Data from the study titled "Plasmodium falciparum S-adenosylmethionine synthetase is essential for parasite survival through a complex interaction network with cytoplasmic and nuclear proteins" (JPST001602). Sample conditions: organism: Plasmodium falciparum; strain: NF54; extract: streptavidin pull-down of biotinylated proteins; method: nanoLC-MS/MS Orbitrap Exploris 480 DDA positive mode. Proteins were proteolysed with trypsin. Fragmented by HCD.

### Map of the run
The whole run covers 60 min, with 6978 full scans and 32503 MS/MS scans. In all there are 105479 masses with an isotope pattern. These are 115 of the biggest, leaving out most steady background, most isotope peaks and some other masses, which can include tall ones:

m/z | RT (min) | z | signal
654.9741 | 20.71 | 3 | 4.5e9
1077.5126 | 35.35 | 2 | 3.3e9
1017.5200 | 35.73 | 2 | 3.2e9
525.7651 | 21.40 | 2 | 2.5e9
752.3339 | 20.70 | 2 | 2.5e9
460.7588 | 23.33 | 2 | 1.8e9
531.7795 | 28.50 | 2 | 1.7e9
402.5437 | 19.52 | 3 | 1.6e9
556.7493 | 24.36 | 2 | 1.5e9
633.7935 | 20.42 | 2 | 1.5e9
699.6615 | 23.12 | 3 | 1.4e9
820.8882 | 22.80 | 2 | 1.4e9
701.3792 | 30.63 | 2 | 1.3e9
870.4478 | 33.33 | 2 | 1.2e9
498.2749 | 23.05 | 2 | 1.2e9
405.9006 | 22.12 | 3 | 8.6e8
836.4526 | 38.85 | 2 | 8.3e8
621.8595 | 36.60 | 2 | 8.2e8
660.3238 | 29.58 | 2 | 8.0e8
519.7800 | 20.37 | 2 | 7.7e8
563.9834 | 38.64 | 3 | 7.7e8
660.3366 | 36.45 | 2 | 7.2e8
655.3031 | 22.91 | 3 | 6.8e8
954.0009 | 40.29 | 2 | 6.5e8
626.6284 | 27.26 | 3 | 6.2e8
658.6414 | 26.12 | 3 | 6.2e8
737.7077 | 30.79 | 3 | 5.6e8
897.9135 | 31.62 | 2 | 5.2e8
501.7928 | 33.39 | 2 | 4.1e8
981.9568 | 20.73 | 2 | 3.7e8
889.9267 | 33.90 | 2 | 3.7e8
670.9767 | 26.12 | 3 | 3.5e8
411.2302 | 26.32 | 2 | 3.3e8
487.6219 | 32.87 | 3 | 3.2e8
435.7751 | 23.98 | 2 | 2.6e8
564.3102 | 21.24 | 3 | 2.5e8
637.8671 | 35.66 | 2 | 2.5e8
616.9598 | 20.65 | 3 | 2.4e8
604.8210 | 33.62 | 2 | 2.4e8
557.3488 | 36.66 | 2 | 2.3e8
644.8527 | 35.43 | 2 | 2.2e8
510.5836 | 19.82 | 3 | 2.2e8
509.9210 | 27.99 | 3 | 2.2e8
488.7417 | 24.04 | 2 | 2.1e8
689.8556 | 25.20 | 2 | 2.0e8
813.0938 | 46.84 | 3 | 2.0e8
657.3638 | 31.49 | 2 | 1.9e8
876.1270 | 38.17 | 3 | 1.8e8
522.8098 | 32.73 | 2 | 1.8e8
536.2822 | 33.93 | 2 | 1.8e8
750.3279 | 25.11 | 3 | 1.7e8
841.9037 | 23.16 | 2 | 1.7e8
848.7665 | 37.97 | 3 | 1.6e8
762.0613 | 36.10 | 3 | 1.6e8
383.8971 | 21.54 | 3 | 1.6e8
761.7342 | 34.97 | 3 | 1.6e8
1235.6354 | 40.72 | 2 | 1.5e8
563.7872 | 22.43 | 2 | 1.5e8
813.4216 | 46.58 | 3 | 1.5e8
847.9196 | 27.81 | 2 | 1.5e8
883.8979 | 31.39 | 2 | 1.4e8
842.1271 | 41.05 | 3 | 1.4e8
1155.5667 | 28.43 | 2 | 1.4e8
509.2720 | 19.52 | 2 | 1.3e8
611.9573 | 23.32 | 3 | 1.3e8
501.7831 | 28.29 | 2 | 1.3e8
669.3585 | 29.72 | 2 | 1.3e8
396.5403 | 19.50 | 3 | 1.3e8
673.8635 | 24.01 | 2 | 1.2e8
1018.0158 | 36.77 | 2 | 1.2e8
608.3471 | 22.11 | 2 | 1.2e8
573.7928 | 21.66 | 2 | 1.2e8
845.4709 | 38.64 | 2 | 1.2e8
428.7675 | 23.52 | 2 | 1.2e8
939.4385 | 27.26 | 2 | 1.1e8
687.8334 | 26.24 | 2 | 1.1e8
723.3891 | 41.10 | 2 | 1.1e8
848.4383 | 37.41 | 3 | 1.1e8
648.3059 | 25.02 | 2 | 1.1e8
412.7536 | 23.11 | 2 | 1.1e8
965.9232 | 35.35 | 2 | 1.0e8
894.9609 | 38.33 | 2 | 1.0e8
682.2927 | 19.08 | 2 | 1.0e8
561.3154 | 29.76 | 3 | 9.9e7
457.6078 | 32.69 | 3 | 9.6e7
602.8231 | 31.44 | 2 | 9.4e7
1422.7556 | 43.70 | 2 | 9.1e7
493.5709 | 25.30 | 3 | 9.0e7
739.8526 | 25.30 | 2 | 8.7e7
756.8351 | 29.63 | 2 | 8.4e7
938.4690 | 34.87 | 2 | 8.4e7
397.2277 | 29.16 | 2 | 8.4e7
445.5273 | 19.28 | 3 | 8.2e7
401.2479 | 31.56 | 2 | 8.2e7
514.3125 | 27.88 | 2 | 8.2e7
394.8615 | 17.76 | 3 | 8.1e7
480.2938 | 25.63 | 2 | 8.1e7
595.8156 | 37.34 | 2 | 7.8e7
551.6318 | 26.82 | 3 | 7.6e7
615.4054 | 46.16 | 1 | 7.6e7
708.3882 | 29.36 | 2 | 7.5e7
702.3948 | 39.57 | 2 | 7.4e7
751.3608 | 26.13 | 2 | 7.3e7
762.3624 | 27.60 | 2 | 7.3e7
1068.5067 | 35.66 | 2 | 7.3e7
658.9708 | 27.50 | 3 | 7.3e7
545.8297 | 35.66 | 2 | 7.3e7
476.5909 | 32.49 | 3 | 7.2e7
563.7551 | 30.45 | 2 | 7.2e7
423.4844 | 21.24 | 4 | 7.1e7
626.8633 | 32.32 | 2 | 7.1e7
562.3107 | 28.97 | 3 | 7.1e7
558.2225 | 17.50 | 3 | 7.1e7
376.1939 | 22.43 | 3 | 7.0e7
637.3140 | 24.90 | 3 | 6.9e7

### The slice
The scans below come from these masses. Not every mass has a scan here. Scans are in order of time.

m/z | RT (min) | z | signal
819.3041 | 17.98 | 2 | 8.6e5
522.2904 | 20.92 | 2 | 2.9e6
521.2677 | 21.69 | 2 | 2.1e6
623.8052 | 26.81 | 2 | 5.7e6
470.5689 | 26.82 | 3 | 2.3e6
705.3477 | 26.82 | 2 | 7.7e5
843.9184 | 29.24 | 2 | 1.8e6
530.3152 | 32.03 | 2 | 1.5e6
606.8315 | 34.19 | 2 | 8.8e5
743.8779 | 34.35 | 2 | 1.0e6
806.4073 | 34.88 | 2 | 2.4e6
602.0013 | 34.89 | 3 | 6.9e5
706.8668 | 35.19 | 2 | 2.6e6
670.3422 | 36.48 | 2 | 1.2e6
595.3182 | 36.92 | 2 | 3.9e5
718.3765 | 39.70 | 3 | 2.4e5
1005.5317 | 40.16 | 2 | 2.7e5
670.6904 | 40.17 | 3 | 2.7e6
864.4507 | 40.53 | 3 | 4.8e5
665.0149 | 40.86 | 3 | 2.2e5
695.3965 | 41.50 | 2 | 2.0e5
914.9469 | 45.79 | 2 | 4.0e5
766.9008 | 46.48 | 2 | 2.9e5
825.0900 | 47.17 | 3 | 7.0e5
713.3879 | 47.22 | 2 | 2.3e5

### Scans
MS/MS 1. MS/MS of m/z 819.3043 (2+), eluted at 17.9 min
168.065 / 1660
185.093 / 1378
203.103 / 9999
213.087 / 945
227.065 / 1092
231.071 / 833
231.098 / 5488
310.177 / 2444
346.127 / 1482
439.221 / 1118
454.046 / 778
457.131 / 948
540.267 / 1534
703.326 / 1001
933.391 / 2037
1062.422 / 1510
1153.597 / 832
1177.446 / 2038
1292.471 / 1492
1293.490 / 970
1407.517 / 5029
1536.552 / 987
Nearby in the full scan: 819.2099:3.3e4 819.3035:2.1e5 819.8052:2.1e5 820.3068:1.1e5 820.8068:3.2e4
What it could be: {"TEDDDEDDYTEYK": 0.99}
Assignments: 310.177 y2 | 439.221 y3 | 540.267 y4 | 703.326 y5 | 933.391 y7 | 1062.422 y8 | 1177.446 y9 | 1292.471 y10 | 1407.517 y11 | 1536.552 y12 | 231.098 b2 | 346.127 b3 | 213.087 b2-18 | 203.103 a2

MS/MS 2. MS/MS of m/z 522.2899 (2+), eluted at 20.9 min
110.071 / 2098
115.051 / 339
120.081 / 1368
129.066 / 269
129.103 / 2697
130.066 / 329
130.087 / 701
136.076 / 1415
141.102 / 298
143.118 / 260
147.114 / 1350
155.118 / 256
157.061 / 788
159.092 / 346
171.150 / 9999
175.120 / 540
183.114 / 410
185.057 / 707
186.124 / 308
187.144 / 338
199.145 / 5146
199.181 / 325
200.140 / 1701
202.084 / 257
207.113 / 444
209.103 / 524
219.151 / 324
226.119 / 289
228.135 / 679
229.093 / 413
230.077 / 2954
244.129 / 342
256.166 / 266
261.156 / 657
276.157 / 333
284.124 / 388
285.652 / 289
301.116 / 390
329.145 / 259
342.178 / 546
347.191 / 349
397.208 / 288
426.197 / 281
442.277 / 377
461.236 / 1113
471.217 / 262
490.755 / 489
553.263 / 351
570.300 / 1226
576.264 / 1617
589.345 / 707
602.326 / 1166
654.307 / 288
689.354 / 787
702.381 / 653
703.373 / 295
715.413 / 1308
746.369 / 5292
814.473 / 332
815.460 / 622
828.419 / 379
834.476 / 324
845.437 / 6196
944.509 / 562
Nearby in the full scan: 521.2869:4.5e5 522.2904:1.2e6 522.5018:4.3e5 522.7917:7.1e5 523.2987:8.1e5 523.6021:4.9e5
What it could be: {"VVVGIDNAEK": 0.99}
Assignments: 147.114 y1 | 276.157 y2 | 347.191 y3 | 461.236 y4 | 576.264 y5 | 689.354 y6 | 746.369 y7 | 845.437 y8 | 944.509 y9 | 199.145 b2 | 129.103 y1-18 | 130.087 y1-17 | 828.419 y8-17 | 171.150 a2 | 202.084 internal DN-28 | 230.077 internal DN | 256.166 internal VVG | 301.116 internal DNA

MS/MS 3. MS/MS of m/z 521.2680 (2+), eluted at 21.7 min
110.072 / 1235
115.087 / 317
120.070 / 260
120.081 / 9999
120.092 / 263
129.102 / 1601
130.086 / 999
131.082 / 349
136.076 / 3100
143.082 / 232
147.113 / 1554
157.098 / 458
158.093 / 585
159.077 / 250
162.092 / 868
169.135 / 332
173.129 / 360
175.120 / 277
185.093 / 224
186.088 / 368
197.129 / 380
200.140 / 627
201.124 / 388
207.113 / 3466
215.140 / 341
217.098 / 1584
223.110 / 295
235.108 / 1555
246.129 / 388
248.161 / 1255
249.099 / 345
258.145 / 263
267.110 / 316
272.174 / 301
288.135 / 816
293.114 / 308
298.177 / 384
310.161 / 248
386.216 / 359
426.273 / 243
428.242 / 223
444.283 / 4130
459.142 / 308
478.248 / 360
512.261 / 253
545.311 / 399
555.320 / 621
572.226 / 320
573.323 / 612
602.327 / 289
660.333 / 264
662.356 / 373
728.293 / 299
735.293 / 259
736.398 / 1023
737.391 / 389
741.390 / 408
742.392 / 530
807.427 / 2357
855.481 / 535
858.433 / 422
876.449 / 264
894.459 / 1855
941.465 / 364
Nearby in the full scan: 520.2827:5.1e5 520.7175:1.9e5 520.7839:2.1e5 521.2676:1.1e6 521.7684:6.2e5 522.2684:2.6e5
What it could be: {"FSAYEPVTK": 0.99}
Assignments: 147.113 y1 | 248.161 y2 | 444.283 y4 | 573.323 y5 | 807.427 y7 | 894.459 y8 | 235.108 b2 | 129.102 y1-18 | 130.086 y1-17 | 426.273 y4-18 | 555.320 y5-18 | 876.449 y8-18 | 217.098 b2-18 | 288.135 b3-18 | 207.113 a2 | 512.261 p-18^2 | 131.082 internal SA-28 | 159.077 internal SA | 169.135 internal PV-28 | 173.129 internal VT-28 | 197.129 internal PV | 201.124 internal VT | 293.114 internal YE | 298.177 internal PVT | 120.081 imm(F) | 136.076 imm(Y)

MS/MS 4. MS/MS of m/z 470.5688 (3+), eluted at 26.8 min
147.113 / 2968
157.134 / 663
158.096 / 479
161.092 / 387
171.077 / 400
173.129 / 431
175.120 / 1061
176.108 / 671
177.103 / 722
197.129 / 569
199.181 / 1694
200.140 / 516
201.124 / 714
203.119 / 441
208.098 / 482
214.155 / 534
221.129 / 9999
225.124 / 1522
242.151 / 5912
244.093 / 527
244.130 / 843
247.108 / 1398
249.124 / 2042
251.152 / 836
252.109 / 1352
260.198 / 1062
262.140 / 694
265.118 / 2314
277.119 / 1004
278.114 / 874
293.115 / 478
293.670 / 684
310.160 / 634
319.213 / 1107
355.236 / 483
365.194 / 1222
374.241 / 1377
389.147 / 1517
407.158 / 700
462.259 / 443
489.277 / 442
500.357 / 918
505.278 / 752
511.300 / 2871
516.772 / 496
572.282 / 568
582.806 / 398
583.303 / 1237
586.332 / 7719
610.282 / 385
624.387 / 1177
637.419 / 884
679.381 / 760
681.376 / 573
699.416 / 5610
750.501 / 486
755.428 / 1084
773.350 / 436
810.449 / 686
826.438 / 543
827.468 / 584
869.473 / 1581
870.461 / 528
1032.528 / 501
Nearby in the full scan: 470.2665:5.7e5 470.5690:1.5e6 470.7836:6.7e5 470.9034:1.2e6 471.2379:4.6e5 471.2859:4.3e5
What it could be: {"TFEYNMIHNIK": 0.99}
Assignments: 147.113 y1 | 260.198 y2 | 374.241 y3 | 511.300 y4 | 624.387 y5 | 755.428 y6 | 869.473 y7 | 1032.528 y8 | 516.772 y8^2 | 249.124 b2 | 572.282 y9-18^2 | 221.129 a2 | 365.194 internal IHN | 389.147 internal EYN-18 | 407.158 internal EYN

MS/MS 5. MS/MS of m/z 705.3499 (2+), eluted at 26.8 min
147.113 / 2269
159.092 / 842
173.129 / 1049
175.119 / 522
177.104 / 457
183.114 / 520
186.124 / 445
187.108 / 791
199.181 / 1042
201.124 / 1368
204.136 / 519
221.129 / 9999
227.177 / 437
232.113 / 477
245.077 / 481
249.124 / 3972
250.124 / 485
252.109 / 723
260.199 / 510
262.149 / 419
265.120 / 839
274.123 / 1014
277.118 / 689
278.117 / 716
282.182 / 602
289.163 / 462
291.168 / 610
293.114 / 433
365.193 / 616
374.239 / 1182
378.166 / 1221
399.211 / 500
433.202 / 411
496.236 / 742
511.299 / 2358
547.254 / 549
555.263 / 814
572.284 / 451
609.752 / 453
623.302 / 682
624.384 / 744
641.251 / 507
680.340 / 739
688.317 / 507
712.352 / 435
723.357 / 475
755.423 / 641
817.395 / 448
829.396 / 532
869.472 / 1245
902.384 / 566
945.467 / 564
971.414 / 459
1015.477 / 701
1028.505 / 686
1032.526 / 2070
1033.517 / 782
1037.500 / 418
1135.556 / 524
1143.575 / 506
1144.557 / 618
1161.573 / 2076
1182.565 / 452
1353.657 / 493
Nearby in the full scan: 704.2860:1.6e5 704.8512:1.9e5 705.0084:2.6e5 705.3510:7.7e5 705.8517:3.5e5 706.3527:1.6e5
The same neutral mass as scan 4, at another charge and at about the same time. The peaks in common include that scan's y1, y2, y3, y4, y5, y6, y7 and y8.
What it could be: {"TFEYNMIHNIK": 0.99}
Assignments: 147.113 y1 | 260.199 y2 | 374.239 y3 | 511.299 y4 | 624.384 y5 | 755.423 y6 | 869.472 y7 | 1032.526 y8 | 1161.573 y9 | 249.124 b2 | 378.166 b3 | 1144.557 y9-17 | 572.284 y9-18^2 | 221.129 a2 | 252.109 internal HN | 265.120 internal EY-28 | 277.118 internal FE | 293.114 internal EY | 365.193 internal IHN | 496.236 internal NMIH

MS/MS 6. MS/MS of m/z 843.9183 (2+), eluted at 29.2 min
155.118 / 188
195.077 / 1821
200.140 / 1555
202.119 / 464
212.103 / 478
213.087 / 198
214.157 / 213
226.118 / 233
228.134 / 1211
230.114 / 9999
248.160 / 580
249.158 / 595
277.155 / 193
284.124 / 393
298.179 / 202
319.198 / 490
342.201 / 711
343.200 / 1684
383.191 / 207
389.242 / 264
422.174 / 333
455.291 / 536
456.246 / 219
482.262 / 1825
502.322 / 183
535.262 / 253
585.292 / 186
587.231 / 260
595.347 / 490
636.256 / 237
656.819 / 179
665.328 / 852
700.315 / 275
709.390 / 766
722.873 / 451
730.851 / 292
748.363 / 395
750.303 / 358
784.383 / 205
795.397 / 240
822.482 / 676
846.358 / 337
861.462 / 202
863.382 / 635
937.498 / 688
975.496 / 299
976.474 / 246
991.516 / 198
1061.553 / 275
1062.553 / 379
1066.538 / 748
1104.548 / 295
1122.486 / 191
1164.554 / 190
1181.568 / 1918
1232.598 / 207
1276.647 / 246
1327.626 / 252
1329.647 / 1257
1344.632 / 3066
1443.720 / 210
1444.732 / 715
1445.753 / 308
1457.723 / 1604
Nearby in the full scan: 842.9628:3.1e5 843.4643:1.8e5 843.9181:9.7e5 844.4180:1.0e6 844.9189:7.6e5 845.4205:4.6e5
What it could be: {"TQIYDEDLNIYATK": 0.99}
Assignments: 248.160 y2 | 319.198 y3 | 482.262 y4 | 595.347 y5 | 709.390 y6 | 822.482 y7 | 937.498 y8 | 1066.538 y9 | 1181.568 y10 | 1344.632 y11 | 1457.723 y12 | 230.114 b2 | 343.200 b3 | 1164.554 y10-17 | 784.383 y13-18^2 | 212.103 b2-18 | 213.087 b2-17 | 202.119 a2 | 200.140 internal LN-28 | 228.134 internal LN | 249.158 internal IY-28 | 277.155 internal IY | 456.246 internal DLNI

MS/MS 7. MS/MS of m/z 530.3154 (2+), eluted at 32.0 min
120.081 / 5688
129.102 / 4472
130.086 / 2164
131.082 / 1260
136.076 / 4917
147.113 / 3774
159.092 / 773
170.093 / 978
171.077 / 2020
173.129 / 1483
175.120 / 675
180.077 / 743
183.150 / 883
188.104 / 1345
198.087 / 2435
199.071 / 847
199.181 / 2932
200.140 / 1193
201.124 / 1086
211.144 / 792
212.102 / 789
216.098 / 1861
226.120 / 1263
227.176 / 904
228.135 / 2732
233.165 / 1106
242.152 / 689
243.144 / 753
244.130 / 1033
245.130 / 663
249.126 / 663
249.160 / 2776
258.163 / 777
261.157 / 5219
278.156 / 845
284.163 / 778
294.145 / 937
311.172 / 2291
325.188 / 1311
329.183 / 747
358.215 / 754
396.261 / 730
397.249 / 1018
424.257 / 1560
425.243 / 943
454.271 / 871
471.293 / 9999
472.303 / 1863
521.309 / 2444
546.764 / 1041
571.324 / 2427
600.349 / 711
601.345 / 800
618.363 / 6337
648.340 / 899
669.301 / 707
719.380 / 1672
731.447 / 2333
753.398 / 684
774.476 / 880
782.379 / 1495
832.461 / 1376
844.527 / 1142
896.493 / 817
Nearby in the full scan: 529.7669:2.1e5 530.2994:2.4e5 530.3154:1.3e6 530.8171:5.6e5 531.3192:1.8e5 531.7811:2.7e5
What it could be: {"QSIIFPLNK": 0.99}
Assignments: 147.113 y1 | 261.157 y2 | 471.293 y4 | 618.363 y5 | 731.447 y6 | 844.527 y7 | 216.098 b2 | 329.183 b3 | 129.102 y1-18 | 130.086 y1-17 | 243.144 y2-18 | 244.130 y2-17 | 454.271 y4-17 | 198.087 b2-18 | 199.071 b2-17 | 311.172 b3-18 | 424.257 b4-18 | 425.243 b4-17 | 571.324 b5-18 | 896.493 b8-17 | 188.104 a2 | 521.309 p-18^2 | 173.129 internal SI-28 | 183.150 internal PL-28 | 199.181 internal II-28 | 200.140 internal LN-28 | 201.124 internal SI | 211.144 internal PL | 227.176 internal II | 228.135 internal LN | 245.130 internal FP | 325.188 internal PLN | 358.215 internal IFP | 120.081 imm(F)

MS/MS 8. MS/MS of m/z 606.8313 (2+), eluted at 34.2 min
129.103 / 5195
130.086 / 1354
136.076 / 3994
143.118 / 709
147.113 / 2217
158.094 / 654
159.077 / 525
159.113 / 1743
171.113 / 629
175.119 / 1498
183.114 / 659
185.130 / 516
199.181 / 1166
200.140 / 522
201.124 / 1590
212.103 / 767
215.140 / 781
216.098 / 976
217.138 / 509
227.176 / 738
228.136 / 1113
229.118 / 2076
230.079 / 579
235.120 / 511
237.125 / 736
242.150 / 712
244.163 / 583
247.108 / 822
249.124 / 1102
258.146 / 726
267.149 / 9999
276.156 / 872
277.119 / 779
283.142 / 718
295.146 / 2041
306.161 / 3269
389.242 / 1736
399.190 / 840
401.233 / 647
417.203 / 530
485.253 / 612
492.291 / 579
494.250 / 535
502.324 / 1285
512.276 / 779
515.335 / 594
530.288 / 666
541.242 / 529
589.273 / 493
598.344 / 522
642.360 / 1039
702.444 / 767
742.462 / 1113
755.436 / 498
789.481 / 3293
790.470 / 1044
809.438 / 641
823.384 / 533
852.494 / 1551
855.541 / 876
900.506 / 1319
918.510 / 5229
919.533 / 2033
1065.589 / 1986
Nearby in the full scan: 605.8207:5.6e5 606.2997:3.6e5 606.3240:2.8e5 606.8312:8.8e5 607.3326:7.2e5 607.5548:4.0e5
What it could be: {"FFESSLLLEK": 0.99}
Assignments: 147.113 y1 | 276.156 y2 | 389.242 y3 | 502.324 y4 | 702.444 y6 | 789.481 y7 | 918.510 y8 | 1065.589 y9 | 295.146 b2 | 129.103 y1-18 | 130.086 y1-17 | 258.146 y2-18 | 900.506 y8-18 | 267.149 a2 | 417.203 internal ESSL

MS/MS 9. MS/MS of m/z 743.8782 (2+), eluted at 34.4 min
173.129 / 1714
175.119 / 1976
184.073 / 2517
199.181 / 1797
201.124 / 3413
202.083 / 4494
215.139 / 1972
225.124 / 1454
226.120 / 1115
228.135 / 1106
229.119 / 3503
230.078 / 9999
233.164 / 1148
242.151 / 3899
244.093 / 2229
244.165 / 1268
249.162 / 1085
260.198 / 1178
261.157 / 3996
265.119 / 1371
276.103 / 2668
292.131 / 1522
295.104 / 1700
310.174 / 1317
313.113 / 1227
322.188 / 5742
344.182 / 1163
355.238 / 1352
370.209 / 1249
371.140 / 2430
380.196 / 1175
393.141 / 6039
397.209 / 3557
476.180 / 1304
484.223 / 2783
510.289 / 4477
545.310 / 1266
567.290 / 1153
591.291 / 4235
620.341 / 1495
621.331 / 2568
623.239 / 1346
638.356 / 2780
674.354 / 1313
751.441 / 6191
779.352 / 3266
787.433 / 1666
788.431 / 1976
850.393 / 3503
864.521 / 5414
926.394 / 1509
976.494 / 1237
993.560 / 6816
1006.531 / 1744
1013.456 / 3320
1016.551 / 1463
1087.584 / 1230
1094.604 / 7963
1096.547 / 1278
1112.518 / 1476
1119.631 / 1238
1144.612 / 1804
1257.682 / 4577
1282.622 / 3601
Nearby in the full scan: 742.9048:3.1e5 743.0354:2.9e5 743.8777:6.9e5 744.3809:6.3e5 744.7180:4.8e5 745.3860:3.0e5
What it could be: {"NDYTELLQLSYK": 0.99}
Assignments: 310.174 y2 | 397.209 y3 | 510.289 y4 | 638.356 y5 | 751.441 y6 | 864.521 y7 | 993.560 y8 | 1094.604 y9 | 1257.682 y10 | 230.078 b2 | 393.141 b3 | 623.239 b5 | 620.341 y5-18 | 621.331 y5-17 | 476.180 b4-18 | 202.083 a2 | 173.129 internal LS-28 | 201.124 internal LS | 265.119 internal YT | 344.182 internal TEL | 355.238 internal LLQ
Further peaks fit a co-eluting peptide: IQQISEHIGIVYAGMPGDFR/3 at m/z 744.38, with 175.119 y1 | 242.151 b2 | 322.188 y2 | 370.209 b3 | 591.291 y5 | 779.352 y7 | 850.393 y8 | 1006.531 b9 | 1013.456 y9 | 1112.518 y10 | 1282.622 y12

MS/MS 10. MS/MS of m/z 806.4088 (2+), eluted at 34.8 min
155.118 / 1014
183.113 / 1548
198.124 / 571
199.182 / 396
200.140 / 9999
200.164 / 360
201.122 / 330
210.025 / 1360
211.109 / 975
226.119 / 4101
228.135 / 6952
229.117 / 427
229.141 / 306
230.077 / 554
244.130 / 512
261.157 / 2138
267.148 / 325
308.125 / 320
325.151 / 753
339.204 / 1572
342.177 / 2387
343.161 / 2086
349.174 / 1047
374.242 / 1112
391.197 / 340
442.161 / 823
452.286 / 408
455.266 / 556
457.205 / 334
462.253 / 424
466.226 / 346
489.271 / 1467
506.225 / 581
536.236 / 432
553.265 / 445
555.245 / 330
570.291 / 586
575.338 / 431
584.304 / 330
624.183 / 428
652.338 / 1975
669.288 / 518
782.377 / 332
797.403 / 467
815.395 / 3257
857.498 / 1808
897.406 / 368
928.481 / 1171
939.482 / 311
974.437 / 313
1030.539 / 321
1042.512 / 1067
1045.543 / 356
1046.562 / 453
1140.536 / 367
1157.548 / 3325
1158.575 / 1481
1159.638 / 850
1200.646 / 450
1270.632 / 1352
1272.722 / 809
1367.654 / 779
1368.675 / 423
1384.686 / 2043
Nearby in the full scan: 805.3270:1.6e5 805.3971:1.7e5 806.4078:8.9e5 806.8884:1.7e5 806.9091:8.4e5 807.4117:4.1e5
What it could be: {"NLNIDNIYYDLNK": 0.99}
Assignments: 261.157 y2 | 374.242 y3 | 489.271 y4 | 652.338 y5 | 815.395 y6 | 928.481 y7 | 1042.512 y8 | 1157.548 y9 | 1270.632 y10 | 1384.686 y11 | 228.135 b2 | 342.177 b3 | 455.266 b4 | 570.291 b5 | 797.403 b7 | 244.130 y2-17 | 1140.536 y9-17 | 1367.654 y11-17 | 211.109 b2-17 | 325.151 b3-17 | 553.265 b5-17 | 200.140 a2 | 201.122 internal ID-28 | 229.117 internal ID | 230.077 internal DN | 343.161 internal NID | 391.197 internal NIY | 442.161 internal YYD | 457.205 internal NIDN | 506.225 internal DNIY | 555.245 internal IYYD

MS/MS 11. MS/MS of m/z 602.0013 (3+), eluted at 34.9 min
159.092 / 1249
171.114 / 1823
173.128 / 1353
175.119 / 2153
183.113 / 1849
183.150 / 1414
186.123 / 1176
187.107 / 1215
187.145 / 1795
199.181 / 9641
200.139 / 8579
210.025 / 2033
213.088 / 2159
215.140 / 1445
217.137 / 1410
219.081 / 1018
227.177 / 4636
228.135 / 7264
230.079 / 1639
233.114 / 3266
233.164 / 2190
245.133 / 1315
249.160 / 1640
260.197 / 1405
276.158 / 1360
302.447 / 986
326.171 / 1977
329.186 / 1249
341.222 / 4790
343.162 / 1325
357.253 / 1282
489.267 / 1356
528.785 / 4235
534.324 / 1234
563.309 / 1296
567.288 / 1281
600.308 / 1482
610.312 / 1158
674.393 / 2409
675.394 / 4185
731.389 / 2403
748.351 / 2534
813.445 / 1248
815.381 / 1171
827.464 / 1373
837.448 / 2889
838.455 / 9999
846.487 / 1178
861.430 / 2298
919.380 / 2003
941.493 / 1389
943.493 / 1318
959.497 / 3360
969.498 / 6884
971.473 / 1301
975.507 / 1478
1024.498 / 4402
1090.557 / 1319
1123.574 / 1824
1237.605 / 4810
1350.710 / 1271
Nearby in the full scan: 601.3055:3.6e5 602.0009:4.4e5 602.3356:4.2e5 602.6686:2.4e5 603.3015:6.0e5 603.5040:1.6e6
What it could be: {"ILNIINVYINDKDEK": 0.99}
Assignments: 276.158 y2 | 748.351 y6 | 861.430 y7 | 1024.498 y8 | 1123.574 y9 | 1237.605 y10 | 1350.710 y11 | 227.177 b2 | 341.222 b3 | 610.312 y10-18^2 | 837.448 y14-17^2 | 199.181 a2 | 343.162 internal IND

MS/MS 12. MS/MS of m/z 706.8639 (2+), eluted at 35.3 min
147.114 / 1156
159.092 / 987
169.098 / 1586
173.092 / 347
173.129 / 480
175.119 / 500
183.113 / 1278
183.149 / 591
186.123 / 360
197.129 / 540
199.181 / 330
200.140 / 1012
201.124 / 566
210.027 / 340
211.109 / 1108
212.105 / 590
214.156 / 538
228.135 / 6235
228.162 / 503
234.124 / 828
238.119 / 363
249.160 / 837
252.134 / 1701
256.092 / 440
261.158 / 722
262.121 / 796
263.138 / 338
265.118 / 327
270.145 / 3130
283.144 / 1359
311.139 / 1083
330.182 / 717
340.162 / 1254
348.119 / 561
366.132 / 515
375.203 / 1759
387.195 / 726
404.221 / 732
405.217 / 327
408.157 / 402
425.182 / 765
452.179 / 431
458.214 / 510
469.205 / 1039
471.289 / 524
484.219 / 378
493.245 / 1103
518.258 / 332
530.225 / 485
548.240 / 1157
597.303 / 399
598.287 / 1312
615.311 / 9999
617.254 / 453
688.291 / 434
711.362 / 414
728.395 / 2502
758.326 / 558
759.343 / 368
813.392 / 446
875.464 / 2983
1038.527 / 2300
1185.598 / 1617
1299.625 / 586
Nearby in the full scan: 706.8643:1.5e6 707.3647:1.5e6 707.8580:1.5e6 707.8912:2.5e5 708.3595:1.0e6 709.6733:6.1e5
What it could be: {"INFYFLPNQEK": 0.99}
Assignments: 147.114 y1 | 518.258 y4 | 615.311 y5 | 728.395 y6 | 875.464 y7 | 1038.527 y8 | 1185.598 y9 | 228.135 b2 | 375.203 b3 | 597.303 y5-18 | 598.287 y5-17 | 711.362 y6-17 | 211.109 b2-17 | 200.140 a2 | 212.105 internal PN | 234.124 internal NF-28 | 261.158 internal FL | 262.121 internal NF | 283.144 internal FY-28 | 311.139 internal FY | 340.162 internal PNQ | 425.182 internal NFY | 469.205 internal PNQE

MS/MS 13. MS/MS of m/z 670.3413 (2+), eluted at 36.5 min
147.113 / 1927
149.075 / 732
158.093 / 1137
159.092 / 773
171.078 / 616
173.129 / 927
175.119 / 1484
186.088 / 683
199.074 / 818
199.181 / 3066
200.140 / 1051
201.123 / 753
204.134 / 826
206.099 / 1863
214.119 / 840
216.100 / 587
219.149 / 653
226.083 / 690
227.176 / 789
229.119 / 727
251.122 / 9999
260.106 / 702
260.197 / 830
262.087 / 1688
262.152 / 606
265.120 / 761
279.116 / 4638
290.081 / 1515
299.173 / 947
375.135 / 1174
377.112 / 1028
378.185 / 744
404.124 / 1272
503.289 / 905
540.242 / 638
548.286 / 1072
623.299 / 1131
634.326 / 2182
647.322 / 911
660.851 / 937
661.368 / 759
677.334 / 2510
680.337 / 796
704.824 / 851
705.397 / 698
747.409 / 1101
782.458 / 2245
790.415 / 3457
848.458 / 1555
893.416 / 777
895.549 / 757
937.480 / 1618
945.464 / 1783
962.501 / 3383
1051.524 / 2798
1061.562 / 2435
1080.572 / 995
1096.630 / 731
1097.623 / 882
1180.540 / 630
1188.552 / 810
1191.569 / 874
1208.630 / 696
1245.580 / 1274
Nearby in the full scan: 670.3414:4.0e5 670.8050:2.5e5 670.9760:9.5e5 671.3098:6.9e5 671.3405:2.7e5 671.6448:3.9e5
What it could be: {"MFVNTIMNEIK": 0.99}
Assignments: 147.113 y1 | 260.197 y2 | 503.289 y4 | 634.326 y5 | 747.409 y6 | 848.458 y7 | 962.501 y8 | 1061.562 y9 | 1208.630 y10 | 279.116 b2 | 378.185 b3 | 945.464 y8-17 | 251.122 a2 | 375.135 internal MNE
Further peaks fit a co-eluting peptide: C[+57.0215]ENFIEEMIR/2 at m/z 670.80, with 175.119 y1 | 290.081 b2 | 404.124 b3 | 548.286 y4 | 677.334 y5 | 790.415 y6 | 937.480 y7 | 1051.524 y8

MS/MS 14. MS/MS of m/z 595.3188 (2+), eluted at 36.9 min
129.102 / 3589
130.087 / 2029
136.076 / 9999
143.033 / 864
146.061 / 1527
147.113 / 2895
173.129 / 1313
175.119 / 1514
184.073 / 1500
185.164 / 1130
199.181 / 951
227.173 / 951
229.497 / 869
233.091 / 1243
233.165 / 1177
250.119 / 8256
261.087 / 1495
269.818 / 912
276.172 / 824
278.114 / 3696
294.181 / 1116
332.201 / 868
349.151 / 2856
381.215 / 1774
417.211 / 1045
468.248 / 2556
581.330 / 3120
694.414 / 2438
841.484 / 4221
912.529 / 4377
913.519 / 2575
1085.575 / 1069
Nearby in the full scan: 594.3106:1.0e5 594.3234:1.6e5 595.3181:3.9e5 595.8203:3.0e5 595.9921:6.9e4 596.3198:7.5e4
What it could be: {"NYAFILSSFK": 0.99}
Assignments: 147.113 y1 | 294.181 y2 | 381.215 y3 | 468.248 y4 | 581.330 y5 | 694.414 y6 | 841.484 y7 | 912.529 y8 | 278.114 b2 | 349.151 b3 | 129.102 y1-18 | 130.087 y1-17 | 276.172 y2-18 | 261.087 b2-17 | 250.119 a2 | 136.076 imm(Y)

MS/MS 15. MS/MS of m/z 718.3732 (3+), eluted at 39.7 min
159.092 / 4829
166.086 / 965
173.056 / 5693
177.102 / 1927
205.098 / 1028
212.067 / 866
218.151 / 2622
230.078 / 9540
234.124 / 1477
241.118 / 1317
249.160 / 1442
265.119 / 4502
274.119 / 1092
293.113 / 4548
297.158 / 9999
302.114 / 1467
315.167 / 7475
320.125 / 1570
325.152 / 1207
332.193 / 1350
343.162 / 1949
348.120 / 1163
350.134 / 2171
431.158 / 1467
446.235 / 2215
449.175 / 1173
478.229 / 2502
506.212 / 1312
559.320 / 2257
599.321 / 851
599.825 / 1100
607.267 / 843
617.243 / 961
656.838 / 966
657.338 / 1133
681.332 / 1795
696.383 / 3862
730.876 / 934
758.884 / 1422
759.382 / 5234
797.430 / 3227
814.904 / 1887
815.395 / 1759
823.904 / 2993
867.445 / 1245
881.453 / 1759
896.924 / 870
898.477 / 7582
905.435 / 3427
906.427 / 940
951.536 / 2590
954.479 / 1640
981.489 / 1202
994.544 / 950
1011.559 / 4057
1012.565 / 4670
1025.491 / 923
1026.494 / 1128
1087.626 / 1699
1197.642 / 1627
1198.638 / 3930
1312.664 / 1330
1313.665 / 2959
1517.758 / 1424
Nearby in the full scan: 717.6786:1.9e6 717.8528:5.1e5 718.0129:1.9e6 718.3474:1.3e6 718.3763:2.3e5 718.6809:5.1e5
What it could be: {"LGIDRPAIDFTSSVC[+57.0215]NFLK": 0.60}
Assignments: 681.332 y5 | 867.445 y7 | 954.479 y8 | 951.536 b9

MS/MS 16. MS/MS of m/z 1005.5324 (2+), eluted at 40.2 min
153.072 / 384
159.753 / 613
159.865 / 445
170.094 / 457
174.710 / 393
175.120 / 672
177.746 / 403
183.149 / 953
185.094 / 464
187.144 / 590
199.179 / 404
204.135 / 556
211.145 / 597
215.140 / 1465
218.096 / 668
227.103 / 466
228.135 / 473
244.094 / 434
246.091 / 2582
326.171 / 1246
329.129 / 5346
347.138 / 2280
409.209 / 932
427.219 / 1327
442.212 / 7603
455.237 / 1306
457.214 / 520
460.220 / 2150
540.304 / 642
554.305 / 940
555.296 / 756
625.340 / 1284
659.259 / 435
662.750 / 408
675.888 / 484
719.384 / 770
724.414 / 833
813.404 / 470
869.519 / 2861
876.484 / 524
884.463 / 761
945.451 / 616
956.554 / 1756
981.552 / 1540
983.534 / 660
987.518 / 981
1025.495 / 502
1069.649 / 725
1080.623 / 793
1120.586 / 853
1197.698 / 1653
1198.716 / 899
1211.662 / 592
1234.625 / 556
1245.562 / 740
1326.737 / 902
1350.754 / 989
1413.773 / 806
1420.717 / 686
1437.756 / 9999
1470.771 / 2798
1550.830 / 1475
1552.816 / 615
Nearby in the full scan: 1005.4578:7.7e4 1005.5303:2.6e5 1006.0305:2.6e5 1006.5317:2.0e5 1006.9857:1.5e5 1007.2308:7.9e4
What it could be: {"NMTIIPEMVGSIVAVHNGK": 0.99}
Assignments: 204.135 y2 | 455.237 y4 | 554.305 y5 | 625.340 y6 | 724.414 y7 | 981.552 y10 | 1080.623 y11 | 1211.662 y12 | 1437.756 y14 | 719.384 y14^2 | 1550.830 y15 | 246.091 b2 | 347.138 b3 | 460.220 b4 | 1420.717 y14-17 | 329.129 b3-18 | 442.212 b4-18 | 555.296 b5-18 | 218.096 a2 | 183.149 internal IP-28 | 187.144 internal TI-28 | 211.145 internal IP | 215.140 internal TI | 227.103 internal PE | 457.214 internal PEMV

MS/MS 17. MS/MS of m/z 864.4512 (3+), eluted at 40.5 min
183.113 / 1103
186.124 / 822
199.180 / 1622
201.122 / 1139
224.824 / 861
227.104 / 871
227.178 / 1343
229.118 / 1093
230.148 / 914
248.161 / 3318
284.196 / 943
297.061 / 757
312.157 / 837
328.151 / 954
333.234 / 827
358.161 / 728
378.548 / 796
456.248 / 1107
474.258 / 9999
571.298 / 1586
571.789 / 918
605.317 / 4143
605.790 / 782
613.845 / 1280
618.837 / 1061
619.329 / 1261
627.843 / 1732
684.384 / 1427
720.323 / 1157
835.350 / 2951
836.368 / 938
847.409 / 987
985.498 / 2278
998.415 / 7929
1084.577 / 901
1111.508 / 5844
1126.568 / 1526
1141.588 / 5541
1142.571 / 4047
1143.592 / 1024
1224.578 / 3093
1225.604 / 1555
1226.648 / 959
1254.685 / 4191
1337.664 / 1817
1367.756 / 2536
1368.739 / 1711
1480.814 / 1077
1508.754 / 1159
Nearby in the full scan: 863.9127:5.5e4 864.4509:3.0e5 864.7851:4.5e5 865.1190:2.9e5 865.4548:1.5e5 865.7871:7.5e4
What it could be: {"KLN[+0.9840]GTLDQNVGILILYDDMPETK": 0.70, "KLNGTLDQN[+0.9840]VGILILYDDMPETK": 0.20}
These differ only in where the modification sits.
Assignments (best match): 248.161 y2 | 474.258 y4 | 720.323 y6 | 835.350 y7 | 998.415 y8 | 1111.508 y9 | 1224.578 y10 | 1337.664 y11 | 985.498 b9 | 1084.577 b10 | 1141.588 b11 | 571.298 b11^2 | 1254.685 b12 | 627.843 b12^2 | 1367.756 b13 | 684.384 b13^2 | 1480.814 b14 | 230.148 y2-18 | 456.248 y4-18 | 229.118 y4-17^2 | 618.837 b12-18^2 | 619.329 b12-17^2 | 199.180 internal IL-28 | 227.104 internal PE | 227.178 internal IL | 284.196 internal GIL | 328.151 internal PET

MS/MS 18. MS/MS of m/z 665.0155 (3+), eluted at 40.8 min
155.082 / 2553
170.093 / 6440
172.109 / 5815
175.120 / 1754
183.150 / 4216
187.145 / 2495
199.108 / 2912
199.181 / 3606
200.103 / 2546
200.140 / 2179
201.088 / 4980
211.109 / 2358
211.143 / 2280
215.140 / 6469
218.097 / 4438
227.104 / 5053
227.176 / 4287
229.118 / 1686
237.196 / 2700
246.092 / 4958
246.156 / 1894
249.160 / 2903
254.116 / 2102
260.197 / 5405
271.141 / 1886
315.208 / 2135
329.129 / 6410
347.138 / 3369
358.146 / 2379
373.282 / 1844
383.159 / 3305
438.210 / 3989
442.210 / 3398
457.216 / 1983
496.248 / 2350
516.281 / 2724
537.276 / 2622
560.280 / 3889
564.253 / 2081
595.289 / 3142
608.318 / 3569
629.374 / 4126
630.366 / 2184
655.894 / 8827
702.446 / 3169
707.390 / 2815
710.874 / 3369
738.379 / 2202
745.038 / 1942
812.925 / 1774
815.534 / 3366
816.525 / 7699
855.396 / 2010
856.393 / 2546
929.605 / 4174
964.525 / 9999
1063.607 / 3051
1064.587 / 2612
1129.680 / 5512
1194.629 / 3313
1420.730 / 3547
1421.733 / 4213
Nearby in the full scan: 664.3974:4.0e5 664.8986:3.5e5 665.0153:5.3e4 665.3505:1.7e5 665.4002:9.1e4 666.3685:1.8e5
Against scan 16, the neutral mass is about 17.03 Da lighter. The peaks in common include that scan's b2 and b3. Shifted by that mass: scan 16's y4 to 438.210, y5 to 537.276, y6 to 608.318, y7 to 707.390, y10 to 964.525.
What it could be: {"NMTIIPEMVGSIVAVHN[-17.0265]GK": 0.70}
Assignments: 438.210 y4 | 537.276 y5 | 608.318 y6 | 707.390 y7 | 964.525 y10 | 1063.607 y11 | 1194.629 y12 | 1420.730 y14 | 710.874 y14^2 | 246.092 b2 | 347.138 b3 | 329.129 b3-18 | 442.210 b4-18 | 218.097 a2 | 358.146 internal PEM | 457.216 internal PEMV | 1421.733 y14 M+1

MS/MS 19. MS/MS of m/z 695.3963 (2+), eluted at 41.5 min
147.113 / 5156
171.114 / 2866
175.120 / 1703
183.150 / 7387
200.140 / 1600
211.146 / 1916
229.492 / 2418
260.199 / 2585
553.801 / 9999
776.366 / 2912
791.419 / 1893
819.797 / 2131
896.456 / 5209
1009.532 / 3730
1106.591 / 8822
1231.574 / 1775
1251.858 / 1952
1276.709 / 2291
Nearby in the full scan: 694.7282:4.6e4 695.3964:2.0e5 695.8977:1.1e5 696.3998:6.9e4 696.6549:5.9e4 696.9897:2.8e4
What it could be: {"IGLPLEC[+57.0215]YLALK": 0.99}
Assignments: 147.113 y1 | 260.199 y2 | 896.456 y7 | 1009.532 y8 | 1106.591 y9 | 553.801 y9^2 | 1276.709 y11 | 171.114 b2 | 183.150 internal LP-28 | 211.146 internal LP | 776.366 internal PLEC[+57.0215]YL

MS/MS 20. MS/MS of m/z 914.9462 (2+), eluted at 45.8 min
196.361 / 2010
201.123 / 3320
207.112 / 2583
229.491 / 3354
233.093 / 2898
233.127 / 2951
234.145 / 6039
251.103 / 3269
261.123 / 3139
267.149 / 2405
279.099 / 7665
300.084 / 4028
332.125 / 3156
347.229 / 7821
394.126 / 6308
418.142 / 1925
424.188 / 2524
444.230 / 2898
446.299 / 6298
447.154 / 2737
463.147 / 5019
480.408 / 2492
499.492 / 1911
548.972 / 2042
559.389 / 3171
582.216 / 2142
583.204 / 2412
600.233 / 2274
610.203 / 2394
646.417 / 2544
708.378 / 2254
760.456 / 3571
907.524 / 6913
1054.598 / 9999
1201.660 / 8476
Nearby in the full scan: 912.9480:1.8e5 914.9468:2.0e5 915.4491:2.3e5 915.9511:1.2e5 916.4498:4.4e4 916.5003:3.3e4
What it could be: {"YDDSFFFFNSIVLSK": 0.99}
Assignments: 234.145 y2 | 347.229 y3 | 446.299 y4 | 559.389 y5 | 646.417 y6 | 760.456 y7 | 907.524 y8 | 1054.598 y9 | 1201.660 y10 | 279.099 b2 | 394.126 b3 | 463.147 b4-18 | 251.103 a2 | 201.123 internal SI

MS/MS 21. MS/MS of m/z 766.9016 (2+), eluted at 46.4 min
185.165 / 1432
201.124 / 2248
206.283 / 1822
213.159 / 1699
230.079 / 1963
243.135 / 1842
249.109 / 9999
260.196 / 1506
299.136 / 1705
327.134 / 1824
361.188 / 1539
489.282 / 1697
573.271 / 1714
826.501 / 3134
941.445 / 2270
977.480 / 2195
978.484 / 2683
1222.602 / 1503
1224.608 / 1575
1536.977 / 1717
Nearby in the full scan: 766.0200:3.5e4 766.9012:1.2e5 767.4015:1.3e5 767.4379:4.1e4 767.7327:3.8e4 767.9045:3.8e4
What it could be: {"YYFVDLGTILVTE": 0.90}
Assignments: 249.109 y2 | 327.134 b2 | 573.271 b4 | 941.445 b8-18 | 299.136 a2

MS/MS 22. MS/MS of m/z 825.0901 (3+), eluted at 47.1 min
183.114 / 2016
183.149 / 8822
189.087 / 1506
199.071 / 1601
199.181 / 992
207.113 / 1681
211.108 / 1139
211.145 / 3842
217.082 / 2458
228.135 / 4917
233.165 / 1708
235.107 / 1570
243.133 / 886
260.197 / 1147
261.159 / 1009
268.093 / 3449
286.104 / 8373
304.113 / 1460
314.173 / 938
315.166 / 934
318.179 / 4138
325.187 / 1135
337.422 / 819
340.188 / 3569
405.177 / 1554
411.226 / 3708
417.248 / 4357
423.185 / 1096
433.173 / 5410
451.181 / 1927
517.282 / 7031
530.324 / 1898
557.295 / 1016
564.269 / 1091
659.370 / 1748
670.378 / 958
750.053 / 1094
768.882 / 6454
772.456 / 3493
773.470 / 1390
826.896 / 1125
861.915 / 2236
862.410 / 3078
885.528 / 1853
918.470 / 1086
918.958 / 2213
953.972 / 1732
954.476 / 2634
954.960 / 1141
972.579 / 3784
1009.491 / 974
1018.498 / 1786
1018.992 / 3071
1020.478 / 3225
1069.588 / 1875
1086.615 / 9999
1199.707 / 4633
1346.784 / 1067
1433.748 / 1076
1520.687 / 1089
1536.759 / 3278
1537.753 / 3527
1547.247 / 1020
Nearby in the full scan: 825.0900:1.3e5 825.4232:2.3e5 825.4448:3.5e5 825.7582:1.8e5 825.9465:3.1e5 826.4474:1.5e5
What it could be: {"LNPIEALADPFFDELRDPC[+57.0215]IK": 0.90}
Assignments: 260.197 y2 | 517.282 y4 | 1536.759 y12 | 768.882 y12^2 | 861.915 y14^2 | 953.972 y16^2 | 1018.498 y17^2 | 228.135 b2 | 325.187 b3 | 1009.491 y17-18^2 | 211.108 b2-17 | 314.173 internal IEA | 340.188 internal PIE | 411.226 internal PIEA | 862.410 y14^2 M+1 | 954.476 y16^2 M+1 | 1018.992 y17^2 M+1 | 1537.753 y12 M+1
Further peaks fit a co-eluting peptide: DTSFINSLIEIVGNK/2 at m/z 825.44, with 217.082 b2 | 261.159 y2 | 304.113 b3 | 318.179 y3 | 417.248 y4 | 451.181 b4 | 564.269 b5 | 659.370 y6 | 772.456 y7 | 972.579 y9 | 1086.615 y10 | 1199.707 y11

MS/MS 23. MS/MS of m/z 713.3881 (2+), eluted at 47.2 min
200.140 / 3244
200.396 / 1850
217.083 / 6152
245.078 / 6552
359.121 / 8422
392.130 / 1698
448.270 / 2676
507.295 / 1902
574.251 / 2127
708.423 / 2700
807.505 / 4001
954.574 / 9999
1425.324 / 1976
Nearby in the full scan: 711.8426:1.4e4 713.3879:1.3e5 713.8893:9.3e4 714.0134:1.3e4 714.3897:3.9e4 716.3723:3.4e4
What it could be: {"DENIFVFLLSTK": 0.99}
Assignments: 448.270 y4 | 708.423 y6 | 807.505 y7 | 954.574 y8 | 245.078 b2 | 359.121 b3 | 217.083 a2

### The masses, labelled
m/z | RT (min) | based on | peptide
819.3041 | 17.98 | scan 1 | TEDDDEDDYTEYK
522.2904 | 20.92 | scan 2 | VVVGIDNAEK
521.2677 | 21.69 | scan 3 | FSAYEPVTK
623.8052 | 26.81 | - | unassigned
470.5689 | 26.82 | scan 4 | TFEYNMIHNIK
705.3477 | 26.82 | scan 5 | TFEYNMIHNIK
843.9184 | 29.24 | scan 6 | TQIYDEDLNIYATK
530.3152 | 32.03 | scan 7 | QSIIFPLNK
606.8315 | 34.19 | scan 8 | FFESSLLLEK
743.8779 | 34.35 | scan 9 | NDYTELLQLSYK
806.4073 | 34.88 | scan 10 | NLNIDNIYYDLNK
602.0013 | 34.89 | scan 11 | ILNIINVYINDKDEK
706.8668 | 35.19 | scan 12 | INFYFLPNQEK
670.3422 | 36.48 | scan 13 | MFVNTIMNEIK
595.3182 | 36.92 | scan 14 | NYAFILSSFK
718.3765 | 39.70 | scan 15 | LGIDRPAIDFTSSVC[+57.0215]NFLK (uncertain)
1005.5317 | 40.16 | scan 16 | NMTIIPEMVGSIVAVHNGK
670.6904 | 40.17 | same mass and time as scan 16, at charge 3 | NMTIIPEMVGSIVAVHNGK
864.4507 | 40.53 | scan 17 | KLN[+0.9840]GTLDQNVGILILYDDMPETK (site uncertain)
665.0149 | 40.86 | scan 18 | NMTIIPEMVGSIVAVHN[-17.0265]GK (uncertain)
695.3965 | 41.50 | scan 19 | IGLPLEC[+57.0215]YLALK
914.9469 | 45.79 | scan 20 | YDDSFFFFNSIVLSK
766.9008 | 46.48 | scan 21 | YYFVDLGTILVTE
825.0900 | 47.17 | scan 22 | LNPIEALADPFFDELRDPC[+57.0215]IK
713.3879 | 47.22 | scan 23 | DENIFVFLLSTK